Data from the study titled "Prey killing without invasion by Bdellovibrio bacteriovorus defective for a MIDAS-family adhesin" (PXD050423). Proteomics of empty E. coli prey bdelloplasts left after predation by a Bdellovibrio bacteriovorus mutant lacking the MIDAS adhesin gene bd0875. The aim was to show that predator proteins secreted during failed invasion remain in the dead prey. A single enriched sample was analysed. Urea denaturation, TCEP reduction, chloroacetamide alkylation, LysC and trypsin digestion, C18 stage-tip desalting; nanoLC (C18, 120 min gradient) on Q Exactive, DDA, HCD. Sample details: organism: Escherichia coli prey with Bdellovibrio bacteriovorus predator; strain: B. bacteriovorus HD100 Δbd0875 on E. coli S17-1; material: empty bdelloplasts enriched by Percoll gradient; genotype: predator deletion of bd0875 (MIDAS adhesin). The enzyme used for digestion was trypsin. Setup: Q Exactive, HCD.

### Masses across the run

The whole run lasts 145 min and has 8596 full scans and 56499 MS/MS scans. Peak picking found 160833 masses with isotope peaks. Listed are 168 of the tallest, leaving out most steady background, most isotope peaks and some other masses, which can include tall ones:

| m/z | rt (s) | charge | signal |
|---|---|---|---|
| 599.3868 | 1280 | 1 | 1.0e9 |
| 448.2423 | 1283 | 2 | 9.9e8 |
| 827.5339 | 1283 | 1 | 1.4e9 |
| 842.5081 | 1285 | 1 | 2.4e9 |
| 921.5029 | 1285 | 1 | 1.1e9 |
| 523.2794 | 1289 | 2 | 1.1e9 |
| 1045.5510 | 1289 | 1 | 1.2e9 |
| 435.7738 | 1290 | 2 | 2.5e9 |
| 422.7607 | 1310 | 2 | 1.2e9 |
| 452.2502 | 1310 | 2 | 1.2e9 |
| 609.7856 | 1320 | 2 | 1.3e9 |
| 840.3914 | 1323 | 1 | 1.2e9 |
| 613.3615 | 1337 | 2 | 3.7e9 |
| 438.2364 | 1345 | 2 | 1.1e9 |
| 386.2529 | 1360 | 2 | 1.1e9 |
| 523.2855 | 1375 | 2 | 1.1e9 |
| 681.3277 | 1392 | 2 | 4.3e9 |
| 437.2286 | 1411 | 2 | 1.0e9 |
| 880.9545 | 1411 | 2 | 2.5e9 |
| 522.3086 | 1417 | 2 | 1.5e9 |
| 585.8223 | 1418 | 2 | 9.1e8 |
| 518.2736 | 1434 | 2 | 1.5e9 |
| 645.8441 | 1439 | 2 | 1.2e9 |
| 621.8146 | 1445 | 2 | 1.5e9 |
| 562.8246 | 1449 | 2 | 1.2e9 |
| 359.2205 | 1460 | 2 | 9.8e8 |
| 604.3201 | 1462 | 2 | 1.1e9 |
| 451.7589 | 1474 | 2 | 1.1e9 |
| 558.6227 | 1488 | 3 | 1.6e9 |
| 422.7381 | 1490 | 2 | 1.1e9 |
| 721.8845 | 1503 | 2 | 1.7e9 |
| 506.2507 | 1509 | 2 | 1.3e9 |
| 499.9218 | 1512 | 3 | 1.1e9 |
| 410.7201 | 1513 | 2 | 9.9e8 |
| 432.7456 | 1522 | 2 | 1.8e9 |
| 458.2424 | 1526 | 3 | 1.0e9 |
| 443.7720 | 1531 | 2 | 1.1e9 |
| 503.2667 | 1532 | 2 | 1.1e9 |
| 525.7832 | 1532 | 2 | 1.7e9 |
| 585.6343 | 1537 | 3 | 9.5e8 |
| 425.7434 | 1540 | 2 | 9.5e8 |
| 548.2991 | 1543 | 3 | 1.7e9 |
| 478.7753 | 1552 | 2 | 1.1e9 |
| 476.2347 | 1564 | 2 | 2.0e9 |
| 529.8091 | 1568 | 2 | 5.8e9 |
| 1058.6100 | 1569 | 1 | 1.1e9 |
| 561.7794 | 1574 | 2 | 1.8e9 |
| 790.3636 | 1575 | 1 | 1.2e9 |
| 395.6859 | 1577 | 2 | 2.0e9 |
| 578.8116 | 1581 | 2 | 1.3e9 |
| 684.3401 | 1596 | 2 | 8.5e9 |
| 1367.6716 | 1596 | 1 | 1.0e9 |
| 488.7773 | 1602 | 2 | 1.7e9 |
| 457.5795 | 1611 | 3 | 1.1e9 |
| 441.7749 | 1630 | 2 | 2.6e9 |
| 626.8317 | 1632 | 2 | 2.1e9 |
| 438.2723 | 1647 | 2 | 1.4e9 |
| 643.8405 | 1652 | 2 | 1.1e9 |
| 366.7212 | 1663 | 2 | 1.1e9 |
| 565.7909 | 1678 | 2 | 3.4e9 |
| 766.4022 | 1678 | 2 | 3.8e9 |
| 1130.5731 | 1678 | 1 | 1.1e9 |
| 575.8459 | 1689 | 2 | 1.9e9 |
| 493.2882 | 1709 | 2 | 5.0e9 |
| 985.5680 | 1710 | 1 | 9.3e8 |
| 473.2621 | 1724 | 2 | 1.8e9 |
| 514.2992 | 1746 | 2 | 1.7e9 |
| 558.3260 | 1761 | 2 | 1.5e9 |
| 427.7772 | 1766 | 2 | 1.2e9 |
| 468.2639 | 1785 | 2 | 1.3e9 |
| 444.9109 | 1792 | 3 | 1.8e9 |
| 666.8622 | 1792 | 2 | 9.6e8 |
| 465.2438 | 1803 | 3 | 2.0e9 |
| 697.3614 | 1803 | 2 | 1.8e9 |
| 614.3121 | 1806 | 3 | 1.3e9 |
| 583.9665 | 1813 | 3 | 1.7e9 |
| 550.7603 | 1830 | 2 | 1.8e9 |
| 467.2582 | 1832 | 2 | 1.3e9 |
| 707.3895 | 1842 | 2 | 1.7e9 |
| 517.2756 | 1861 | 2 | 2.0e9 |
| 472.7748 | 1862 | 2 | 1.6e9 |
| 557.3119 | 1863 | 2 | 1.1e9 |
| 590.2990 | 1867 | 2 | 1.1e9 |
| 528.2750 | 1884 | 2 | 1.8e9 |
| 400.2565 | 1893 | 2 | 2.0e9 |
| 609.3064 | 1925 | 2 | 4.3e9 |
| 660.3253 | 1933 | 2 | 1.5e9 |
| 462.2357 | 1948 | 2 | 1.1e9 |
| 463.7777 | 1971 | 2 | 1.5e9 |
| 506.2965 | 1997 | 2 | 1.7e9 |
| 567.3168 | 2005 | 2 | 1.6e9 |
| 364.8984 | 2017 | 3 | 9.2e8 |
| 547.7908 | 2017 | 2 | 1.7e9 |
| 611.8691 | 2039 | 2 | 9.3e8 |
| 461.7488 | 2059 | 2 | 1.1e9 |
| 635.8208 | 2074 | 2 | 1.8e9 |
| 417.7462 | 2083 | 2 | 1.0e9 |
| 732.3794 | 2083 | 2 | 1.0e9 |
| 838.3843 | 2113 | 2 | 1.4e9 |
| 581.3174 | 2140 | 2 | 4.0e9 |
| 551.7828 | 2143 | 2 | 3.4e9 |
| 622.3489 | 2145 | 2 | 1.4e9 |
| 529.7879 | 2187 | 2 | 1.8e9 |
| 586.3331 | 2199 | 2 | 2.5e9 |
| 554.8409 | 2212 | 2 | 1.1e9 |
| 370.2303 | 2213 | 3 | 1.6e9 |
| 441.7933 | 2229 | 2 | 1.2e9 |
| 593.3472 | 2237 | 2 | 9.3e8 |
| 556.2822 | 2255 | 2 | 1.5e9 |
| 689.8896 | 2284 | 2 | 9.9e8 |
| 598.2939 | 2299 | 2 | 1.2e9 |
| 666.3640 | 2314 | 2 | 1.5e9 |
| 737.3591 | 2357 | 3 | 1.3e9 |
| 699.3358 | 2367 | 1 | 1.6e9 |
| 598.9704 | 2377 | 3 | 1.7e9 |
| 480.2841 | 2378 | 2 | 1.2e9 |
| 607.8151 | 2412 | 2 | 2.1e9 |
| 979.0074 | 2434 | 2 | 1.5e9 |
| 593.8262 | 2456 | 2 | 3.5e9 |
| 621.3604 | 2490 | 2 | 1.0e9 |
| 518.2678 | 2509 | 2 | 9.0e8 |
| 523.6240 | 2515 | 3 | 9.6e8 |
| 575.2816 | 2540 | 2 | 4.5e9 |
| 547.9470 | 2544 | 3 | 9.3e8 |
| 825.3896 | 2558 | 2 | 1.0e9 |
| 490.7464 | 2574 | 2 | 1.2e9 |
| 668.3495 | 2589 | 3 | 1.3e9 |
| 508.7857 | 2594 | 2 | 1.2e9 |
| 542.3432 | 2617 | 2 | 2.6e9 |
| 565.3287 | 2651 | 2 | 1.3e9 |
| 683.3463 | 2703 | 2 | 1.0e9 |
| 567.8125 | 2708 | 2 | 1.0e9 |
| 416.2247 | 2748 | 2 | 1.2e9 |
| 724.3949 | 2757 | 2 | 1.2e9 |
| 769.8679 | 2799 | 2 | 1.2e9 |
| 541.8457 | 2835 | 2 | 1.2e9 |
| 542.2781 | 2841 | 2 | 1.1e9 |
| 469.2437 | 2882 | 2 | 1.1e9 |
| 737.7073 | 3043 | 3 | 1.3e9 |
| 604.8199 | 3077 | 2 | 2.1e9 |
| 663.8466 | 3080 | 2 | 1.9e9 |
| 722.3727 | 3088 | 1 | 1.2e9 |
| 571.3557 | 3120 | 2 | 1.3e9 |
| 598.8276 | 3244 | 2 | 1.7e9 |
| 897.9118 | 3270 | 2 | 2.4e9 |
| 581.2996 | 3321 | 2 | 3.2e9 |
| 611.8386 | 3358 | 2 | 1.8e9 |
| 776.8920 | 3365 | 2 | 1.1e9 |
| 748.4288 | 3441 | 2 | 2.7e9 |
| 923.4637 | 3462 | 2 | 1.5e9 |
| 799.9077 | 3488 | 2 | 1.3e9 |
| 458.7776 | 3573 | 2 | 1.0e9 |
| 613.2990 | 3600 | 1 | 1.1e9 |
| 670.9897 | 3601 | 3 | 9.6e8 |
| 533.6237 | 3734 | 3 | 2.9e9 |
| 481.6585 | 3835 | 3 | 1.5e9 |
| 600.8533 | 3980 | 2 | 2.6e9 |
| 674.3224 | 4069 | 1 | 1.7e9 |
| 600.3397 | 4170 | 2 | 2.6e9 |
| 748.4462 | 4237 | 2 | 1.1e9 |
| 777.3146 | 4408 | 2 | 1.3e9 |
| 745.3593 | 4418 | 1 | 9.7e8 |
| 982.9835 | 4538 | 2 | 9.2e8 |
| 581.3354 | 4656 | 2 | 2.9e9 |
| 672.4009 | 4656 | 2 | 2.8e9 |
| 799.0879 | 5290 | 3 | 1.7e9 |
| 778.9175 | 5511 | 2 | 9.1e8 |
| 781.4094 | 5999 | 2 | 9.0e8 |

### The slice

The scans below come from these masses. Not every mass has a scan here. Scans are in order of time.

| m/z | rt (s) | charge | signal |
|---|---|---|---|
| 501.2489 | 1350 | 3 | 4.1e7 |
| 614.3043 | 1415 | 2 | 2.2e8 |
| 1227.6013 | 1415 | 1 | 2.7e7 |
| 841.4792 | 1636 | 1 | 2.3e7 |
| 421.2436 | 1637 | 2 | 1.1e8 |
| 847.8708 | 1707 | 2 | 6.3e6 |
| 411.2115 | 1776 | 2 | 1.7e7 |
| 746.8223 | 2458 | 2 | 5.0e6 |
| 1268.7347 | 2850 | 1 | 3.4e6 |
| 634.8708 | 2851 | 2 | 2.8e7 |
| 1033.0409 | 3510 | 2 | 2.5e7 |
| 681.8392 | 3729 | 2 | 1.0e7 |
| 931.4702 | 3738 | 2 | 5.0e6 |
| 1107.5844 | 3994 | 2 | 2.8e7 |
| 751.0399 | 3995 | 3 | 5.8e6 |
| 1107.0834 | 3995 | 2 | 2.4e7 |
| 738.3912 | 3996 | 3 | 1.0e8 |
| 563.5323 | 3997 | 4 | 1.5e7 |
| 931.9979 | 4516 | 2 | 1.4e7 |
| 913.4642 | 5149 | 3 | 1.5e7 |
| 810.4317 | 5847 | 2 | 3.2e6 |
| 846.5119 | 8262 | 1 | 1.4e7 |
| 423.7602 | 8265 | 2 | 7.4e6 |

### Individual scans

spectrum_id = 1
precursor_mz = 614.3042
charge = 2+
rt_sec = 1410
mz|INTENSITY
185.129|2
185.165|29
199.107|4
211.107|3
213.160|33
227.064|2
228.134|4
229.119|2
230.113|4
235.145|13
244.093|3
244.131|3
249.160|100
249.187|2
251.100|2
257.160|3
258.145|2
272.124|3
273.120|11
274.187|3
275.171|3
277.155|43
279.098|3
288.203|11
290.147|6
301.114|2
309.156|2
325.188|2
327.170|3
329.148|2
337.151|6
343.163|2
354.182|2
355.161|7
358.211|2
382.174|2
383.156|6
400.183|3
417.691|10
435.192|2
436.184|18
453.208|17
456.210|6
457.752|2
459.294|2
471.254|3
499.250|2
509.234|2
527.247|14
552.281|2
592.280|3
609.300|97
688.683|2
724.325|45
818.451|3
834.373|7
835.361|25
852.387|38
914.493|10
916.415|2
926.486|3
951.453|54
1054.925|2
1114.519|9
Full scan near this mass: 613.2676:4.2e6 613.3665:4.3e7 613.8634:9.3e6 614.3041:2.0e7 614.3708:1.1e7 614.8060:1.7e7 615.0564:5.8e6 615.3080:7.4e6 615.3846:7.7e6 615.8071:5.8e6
Shortlist: {"LYVQDGVYDR": "almost certain"}
Identified fragments: int. VQ 228.134; int. QD 244.093; a_2 249.160; int. DGV 272.124; y_2-NH3 273.120; b_2 277.155; int. YD 279.098; y_2 290.147; int. QDG 301.114; int. VQD 343.163; b_3-H2O 358.211; int. VQDG 400.183; y_7-H2O++ 417.691; y_3-NH3 436.184; y_3 453.208; y_4 552.281; y_5 609.300; y_6 724.325; y_7-H2O 834.373; y_7-NH3 835.361; y_7 852.387; y_8 951.453; y_9 1114.519

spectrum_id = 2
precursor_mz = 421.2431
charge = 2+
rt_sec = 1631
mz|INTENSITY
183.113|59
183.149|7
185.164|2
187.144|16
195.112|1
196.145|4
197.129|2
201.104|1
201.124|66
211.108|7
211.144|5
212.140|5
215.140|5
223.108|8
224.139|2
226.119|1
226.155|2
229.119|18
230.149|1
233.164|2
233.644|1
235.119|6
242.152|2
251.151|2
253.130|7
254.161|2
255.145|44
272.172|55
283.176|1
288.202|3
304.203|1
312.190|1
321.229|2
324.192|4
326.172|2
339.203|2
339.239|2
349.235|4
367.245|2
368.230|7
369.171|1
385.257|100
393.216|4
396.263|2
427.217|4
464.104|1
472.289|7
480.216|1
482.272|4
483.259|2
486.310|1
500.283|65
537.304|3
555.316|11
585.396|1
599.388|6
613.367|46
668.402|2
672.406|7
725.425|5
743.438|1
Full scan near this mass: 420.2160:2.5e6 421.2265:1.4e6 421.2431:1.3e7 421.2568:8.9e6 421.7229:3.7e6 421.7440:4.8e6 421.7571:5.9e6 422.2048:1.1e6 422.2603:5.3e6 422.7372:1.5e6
Shortlist: {"EVLDIPR": "almost certain"}
Identified fragments: int. IP-CO 183.149; a_2 201.124; b_2-H2O 211.108; int. IP 211.144; b_2 229.119; y_2-H2O 254.161; y_2-NH3 255.145; y_2 272.172; b_3-H2O 324.192; int. DIP 326.172; y_3-H2O 367.245; y_3-NH3 368.230; y_3 385.257; y_4-H2O 482.272; y_4-NH3 483.259; y_4 500.283; y_5 613.367

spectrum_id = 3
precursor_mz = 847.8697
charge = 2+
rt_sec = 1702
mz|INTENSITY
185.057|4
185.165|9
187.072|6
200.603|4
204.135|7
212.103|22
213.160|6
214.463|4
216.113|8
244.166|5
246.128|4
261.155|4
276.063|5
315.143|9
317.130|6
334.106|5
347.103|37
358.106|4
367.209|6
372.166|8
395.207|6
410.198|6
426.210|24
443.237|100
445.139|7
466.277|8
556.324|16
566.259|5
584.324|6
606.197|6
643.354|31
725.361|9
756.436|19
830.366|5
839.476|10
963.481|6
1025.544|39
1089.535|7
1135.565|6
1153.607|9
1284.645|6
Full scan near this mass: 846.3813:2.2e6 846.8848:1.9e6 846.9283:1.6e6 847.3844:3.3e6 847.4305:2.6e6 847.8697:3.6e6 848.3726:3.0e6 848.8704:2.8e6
Shortlist: {"ADC(+57.02)MQGEM(+15.99)ISLPGNR": "almost certain"}
Identified fragments: b_2 187.072; int. DC(+57.02) 276.063; int. MQG 317.130; int. GEM(+15.99) 334.106; b_3 347.103; y_4-NH3 426.210; y_4 443.237; y_5 556.324; b_5 606.197; y_6 643.354; y_7 756.436; y_8-CH4SO 839.476; y_10-CH4SO 1025.544; y_10 1089.535; y_12-CH4SO 1284.645

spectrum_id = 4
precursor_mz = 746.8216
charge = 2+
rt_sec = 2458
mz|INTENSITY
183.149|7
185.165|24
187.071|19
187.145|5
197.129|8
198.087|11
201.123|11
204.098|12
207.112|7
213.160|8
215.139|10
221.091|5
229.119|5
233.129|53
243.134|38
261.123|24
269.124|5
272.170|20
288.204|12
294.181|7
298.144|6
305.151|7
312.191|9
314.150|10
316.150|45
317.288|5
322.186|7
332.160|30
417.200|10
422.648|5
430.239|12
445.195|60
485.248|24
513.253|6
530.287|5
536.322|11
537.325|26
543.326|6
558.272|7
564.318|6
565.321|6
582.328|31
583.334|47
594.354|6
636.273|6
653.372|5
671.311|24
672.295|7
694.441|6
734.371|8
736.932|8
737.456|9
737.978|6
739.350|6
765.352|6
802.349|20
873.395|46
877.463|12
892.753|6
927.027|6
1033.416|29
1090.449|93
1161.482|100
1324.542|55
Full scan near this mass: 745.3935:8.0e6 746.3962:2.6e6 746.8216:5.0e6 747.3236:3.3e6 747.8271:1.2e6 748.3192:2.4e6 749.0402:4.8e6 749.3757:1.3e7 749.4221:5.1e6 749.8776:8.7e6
Shortlist: {"APYAGC(+57.02)AMGEYFR": "almost certain"}
Identified fragments: b_3-H2O 314.150; y_2 322.186; b_3 332.160; y_3 485.248; y_5 671.311; y_6 802.349; y_7 873.395; y_8 1033.416; y_9 1090.449; y_10 1161.482; y_11 1324.542

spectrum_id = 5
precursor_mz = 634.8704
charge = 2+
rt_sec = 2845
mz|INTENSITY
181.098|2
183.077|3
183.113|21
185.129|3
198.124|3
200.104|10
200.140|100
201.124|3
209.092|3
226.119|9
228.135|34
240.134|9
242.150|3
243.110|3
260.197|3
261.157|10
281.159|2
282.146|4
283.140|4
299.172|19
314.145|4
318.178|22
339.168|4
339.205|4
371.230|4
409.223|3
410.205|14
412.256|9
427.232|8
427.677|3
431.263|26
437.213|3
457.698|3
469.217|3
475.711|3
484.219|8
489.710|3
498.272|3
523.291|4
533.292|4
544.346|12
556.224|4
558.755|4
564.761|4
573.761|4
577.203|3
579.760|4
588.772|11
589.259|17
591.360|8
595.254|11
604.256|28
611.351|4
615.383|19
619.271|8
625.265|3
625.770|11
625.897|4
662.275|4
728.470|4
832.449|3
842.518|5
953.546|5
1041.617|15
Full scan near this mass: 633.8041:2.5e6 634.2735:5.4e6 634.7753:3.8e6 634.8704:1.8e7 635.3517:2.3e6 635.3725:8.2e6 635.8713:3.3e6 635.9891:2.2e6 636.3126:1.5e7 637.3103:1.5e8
Shortlist: {"NIAQNLALLGNK": "almost certain"}
Identified fragments: int. IA 185.129; int. AQ 200.104; a_2 200.140; b_2 228.135; int. QN 243.110; y_2 261.157; b_3-H2O 281.159; b_3-NH3 282.146; b_3 299.172; int. AQN 314.145; y_3 318.178; b_4-H2O 409.223; b_4-NH3 410.205; int. NLAL 412.256; b_4 427.232; y_4 431.263; y_5 544.346; y_6 615.383; y_7 728.470; y_8 842.518; y_9-NH3 953.546; y_10 1041.617

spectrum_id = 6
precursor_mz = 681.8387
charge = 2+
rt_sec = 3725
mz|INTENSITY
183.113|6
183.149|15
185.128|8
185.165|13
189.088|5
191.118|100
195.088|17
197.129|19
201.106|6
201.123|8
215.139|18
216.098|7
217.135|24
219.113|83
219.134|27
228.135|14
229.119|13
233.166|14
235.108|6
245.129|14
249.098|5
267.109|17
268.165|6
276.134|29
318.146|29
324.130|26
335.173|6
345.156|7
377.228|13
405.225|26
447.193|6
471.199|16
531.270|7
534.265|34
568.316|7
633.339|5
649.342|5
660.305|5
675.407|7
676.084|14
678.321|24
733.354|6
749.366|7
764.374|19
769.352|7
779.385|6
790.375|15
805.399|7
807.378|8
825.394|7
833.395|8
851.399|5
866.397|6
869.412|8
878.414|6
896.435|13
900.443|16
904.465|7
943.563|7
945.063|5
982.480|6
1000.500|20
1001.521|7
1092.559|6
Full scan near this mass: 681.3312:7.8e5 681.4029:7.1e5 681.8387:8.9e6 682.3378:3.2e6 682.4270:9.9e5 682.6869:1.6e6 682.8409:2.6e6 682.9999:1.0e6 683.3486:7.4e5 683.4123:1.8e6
Shortlist: {"FAGSPLGHEFTSL": "almost certain"}
Identified fragments: a_2 191.118; b_2-H2O 201.106; y_2-H2O 201.123; int. AGS 216.098; b_2 219.113; y_2 219.134; int. PLG 268.165; b_3 276.134; int. GHE 324.130; b_4-H2O 345.156; int. PLGH 405.225; int. GHEF 471.199; int. PLGHE 534.265; y_6 733.354; b_8-H2O 749.366; y_7 790.375; b_9-H2O 878.414; b_9 896.435; y_9 1000.500

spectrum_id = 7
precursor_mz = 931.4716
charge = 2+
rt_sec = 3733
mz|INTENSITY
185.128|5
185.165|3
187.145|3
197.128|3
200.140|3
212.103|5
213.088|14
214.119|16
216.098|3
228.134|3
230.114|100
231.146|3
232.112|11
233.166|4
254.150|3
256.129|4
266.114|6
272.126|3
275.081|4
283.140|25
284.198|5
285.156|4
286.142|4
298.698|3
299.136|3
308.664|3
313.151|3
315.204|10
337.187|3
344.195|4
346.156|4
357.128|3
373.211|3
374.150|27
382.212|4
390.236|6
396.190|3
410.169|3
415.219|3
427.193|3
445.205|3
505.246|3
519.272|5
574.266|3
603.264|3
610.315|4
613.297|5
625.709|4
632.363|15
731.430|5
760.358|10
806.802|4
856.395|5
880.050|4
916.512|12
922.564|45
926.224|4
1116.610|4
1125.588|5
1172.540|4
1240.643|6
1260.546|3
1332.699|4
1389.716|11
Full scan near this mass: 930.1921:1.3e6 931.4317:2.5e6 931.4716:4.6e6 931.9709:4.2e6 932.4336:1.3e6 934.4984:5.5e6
Shortlist: {"VNC(+57.02)VGTDSINAVLETAAK": "almost certain"}
Identified fragments: y_2-H2O 200.140; b_2 214.119; int. AVL 284.198; int. NAV 285.156; a_3 346.156; b_3-NH3 357.128; y_4-NH3 373.211; b_3 374.150; y_4 390.236; int. LETA 415.219; y_5 519.272; y_6 632.363; y_7 731.430; y_9 916.512; y_13 1332.699; y_14 1389.716

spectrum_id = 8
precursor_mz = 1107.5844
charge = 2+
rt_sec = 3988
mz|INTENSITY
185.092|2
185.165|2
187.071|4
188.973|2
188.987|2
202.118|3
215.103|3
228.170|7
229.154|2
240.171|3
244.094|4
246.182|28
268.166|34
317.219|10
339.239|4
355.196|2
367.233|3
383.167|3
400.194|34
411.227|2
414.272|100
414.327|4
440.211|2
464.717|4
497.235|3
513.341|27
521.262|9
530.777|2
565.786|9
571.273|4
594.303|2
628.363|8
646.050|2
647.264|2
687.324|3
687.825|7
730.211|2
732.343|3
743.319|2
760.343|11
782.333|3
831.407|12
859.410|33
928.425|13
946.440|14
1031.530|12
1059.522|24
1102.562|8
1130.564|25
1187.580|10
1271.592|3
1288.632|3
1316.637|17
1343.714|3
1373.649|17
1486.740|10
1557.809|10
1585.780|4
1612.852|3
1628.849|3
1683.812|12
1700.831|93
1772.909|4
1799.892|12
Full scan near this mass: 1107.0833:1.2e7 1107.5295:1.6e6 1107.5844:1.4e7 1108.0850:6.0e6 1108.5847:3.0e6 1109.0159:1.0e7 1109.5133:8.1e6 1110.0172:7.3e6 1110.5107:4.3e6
Shortlist: {"RGADSC(+57.02)LVSIAGEGLVDVPAVK selected as M+1": "almost certain"}
Identified fragments: int. AD 187.071; int. VD 215.103; y_2-H2O 228.170; y_2-NH3 229.154; int. GAD 244.094; y_2 246.182; int. VPA 268.166; y_3 317.219; int. VPAV 367.233; b_4-NH3 383.167; b_4 400.194; int. VDVP 411.227; y_4 414.272; y_5 513.341; b_11++ 565.786; b_12++ 594.303; y_6 628.363; b_6 647.264; b_14++ 687.324; b_14++ 13C 687.825; a_7 732.343; b_7-NH3 743.319; b_7 760.343; b_8 859.410; b_9-H2O 928.425; b_9 946.440; a_10 1031.530; b_10 1059.522; a_11 1102.562; b_11 1130.564; b_12 1187.580; a_13 1288.632; b_13 1316.637; b_14 1373.649; b_15 1486.740; a_16 1557.809; b_16 1585.780; b_17-NH3 1683.812; b_17 1700.831; b_18 1799.892

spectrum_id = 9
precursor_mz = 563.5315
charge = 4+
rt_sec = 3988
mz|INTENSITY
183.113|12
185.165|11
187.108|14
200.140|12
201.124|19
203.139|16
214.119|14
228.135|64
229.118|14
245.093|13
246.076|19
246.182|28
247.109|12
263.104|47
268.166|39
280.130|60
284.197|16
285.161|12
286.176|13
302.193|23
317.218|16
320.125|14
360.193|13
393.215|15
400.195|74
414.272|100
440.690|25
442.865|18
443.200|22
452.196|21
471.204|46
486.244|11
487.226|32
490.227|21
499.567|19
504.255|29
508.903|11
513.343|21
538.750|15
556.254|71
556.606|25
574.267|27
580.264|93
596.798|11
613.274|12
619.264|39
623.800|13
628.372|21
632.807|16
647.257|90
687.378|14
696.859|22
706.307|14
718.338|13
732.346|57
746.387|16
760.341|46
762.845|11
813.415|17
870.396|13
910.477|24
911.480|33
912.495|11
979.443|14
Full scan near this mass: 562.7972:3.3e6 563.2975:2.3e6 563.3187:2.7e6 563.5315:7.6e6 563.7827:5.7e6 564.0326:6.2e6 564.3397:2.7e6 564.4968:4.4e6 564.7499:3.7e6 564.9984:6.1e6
Shortlist: {"RGADSC(+57.02)LVSIAGEGLVDVPAVK with a calcium ion in place of two protons (+37.947 Da) (unlocalised)": "highly likely"}
Identified fragments: y_2 246.182; int. VPA 268.166; y_3 317.218; b_4 400.195; y_4 414.272; b_5 487.226; y_5 513.343; y_12++ 596.798; a_6 619.264; y_6 628.372; b_6 647.257; y_14++ 696.859; b_14++ 706.307; a_7 732.346; y_15++ 746.387; b_7 760.341; b_15++ 762.845

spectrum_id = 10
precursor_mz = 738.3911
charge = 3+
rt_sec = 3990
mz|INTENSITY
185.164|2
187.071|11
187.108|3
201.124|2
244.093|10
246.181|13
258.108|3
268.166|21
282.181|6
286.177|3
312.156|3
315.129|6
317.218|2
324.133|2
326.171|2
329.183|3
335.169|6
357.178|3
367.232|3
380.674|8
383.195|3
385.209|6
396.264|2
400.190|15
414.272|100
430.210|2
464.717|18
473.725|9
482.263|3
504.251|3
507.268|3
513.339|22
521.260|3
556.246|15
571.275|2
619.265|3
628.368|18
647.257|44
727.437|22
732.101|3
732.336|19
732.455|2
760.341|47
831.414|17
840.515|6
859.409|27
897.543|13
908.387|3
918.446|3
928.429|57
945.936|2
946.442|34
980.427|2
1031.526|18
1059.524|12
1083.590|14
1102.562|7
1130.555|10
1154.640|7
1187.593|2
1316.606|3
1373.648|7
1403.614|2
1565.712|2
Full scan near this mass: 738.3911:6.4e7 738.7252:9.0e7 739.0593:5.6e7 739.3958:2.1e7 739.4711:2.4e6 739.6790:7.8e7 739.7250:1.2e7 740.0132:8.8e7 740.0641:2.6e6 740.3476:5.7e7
Against scan 9, the neutral mass is about 37.95 Da lighter. The peaks in common include scan 9's b_4, b_6, b_7, y_2, y_3, y_4, y_5 and y_6.
Shortlist: {"RGADSC(+57.02)LVSIAGEGLVDVPAVK": "almost certain"}
Identified fragments: int. AD 187.071; int. VS 187.108; int. SI 201.124; int. GAD 244.093; y_2 246.181; int. AGE 258.108; int. VPA 268.166; int. DVP 312.156; b_6-H2O++ 315.129; y_3 317.218; b_6++ 324.133; int. SIAG 329.183; int. GEGL 357.178; int. VPAV 367.232; b_7++ 380.674; int. DVPA 383.195; int. GLVD 385.209; b_4 400.190; y_4 414.272; b_8++ 430.210; b_9-H2O++ 464.717; b_9++ 473.725; y_5 513.339; b_10-H2O++ 521.260; a_6 619.265; y_6 628.368; b_6 647.257; y_7 727.437; b_7 760.341; a_8 831.414; y_8 840.515; b_8 859.409; y_9 897.543; a_9 918.446; b_9-H2O 928.429; b_9 946.442; a_10 1031.526; b_10 1059.524; a_11 1102.562; b_11 1130.555; y_12 1154.640; b_12 1187.593; b_14 1373.648

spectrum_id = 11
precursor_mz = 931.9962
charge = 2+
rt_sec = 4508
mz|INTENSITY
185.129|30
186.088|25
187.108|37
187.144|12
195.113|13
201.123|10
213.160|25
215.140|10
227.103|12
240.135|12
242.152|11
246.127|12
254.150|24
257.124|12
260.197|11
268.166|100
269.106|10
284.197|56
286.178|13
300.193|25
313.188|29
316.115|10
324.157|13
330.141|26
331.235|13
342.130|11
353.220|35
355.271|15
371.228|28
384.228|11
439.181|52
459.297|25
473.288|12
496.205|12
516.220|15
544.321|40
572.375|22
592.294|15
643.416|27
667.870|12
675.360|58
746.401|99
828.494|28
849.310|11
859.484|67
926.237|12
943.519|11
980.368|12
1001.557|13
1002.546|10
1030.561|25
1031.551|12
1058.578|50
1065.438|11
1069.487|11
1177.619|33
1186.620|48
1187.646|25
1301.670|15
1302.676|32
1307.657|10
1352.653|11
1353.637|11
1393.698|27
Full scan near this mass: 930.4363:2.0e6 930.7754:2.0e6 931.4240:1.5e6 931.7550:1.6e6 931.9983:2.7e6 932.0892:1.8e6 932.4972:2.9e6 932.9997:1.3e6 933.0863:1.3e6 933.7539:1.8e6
Shortlist: {"VSVLASEFSDGQALQALK": "almost certain"}
Identified fragments: b_2 187.108; int. GQA 257.124; y_2 260.197; b_3-H2O 268.166; int. VLA 284.197; b_3 286.178; int. SVL 300.193; int. QAL 313.188; y_3 331.235; int. SVLA 371.228; y_4 459.297; y_5 572.375; y_6 643.416; y_8 828.494; y_9 943.519; y_10 1030.561; y_11 1177.619; y_13 1393.698

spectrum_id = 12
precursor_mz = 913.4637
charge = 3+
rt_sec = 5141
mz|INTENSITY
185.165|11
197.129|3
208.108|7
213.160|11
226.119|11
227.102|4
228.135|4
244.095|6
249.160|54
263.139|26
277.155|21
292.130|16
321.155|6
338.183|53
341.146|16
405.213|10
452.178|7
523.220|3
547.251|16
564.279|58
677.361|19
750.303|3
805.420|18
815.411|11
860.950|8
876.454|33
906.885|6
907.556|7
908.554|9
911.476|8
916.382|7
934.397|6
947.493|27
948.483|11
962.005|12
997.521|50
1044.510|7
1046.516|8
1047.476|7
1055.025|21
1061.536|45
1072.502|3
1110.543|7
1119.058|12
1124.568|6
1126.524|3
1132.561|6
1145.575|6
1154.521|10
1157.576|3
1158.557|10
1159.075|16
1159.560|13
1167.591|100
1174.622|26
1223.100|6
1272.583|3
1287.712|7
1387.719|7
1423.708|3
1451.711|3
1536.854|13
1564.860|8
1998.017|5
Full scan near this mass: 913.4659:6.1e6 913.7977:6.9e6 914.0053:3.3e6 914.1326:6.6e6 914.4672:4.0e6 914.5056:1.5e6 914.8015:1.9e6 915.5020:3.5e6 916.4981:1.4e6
Shortlist: not identified

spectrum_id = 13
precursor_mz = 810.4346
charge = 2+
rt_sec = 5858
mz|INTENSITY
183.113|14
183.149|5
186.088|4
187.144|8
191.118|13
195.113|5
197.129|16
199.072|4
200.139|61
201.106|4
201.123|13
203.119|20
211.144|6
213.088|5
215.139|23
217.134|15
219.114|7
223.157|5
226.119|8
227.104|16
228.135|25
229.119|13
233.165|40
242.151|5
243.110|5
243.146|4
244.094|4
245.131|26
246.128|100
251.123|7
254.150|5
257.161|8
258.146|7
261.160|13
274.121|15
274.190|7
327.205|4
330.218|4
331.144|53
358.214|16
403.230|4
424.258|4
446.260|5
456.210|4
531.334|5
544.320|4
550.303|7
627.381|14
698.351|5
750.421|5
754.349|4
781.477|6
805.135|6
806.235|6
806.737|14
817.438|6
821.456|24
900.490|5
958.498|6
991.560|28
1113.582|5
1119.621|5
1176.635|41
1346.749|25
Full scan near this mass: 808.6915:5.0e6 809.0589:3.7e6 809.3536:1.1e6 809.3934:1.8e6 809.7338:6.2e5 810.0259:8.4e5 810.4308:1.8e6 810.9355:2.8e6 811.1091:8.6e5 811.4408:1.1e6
Shortlist: {"C(+57.02)IGLGQGIATVFERV": "almost certain"}
Identified fragments: int. GLG 228.135; int. GIA 242.151; int. GQG 243.110; a_2 246.128; y_2-NH3 257.161; b_2 274.121; y_2 274.190; b_3 331.144; y_3 403.230; y_4 550.303; y_6 750.421; y_7 821.456; y_9 991.560; y_10 1119.621; y_11 1176.635; y_13 1346.749

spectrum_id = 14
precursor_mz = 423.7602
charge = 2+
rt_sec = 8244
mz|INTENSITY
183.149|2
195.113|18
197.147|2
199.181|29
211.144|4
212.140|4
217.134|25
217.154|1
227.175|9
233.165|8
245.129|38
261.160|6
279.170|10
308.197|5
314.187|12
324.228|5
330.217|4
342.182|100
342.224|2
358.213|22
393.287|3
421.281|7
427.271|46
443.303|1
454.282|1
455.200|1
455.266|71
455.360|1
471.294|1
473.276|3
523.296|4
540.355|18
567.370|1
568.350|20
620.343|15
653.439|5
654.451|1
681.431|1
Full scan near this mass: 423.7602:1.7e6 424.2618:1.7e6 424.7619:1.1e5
Shortlist: {"ILPPFLF": "highly likely"}
Identified fragments: a_2 199.181; b_2 227.175; y_2-H2O 261.160; y_2 279.170; b_3 324.228; a_4 393.287; b_4 421.281; y_4 523.296; a_5 540.355; b_5 568.350; y_5 620.343; a_6 653.439; b_6 681.431

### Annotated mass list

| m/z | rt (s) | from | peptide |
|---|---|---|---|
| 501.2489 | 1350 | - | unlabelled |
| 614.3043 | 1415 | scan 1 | LYVQDGVYDR |
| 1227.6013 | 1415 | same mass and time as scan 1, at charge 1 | LYVQDGVYDR |
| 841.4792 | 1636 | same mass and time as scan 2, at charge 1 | EVLDIPR |
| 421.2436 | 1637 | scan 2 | EVLDIPR |
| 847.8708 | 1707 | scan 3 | ADC(+57.02)MQGEM(+15.99)ISLPGNR |
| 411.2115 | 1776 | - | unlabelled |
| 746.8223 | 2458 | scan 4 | APYAGC(+57.02)AMGEYFR |
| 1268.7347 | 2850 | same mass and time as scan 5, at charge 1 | NIAQNLALLGNK |
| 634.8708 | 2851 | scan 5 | NIAQNLALLGNK |
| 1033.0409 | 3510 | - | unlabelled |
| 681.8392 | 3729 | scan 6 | FAGSPLGHEFTSL |
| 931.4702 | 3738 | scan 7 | VNC(+57.02)VGTDSINAVLETAAK |
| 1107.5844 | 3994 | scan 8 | RGADSC(+57.02)LVSIAGEGLVDVPAVK selected as M+1 |
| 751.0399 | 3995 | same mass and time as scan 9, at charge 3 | RGADSC(+57.02)LVSIAGEGLVDVPAVK with a calcium ion in place of two protons (+37.947 Da); the site is not settled |
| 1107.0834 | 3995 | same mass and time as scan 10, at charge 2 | RGADSC(+57.02)LVSIAGEGLVDVPAVK |
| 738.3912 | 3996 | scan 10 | RGADSC(+57.02)LVSIAGEGLVDVPAVK |
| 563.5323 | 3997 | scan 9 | RGADSC(+57.02)LVSIAGEGLVDVPAVK + a calcium ion in place of two protons (+37.947 Da) (site open) |
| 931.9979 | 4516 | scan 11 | VSVLASEFSDGQALQALK |
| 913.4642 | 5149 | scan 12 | unlabelled |
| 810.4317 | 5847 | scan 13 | C(+57.02)IGLGQGIATVFERV |
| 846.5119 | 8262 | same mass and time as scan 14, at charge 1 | ILPPFLF |
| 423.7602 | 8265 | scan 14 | ILPPFLF |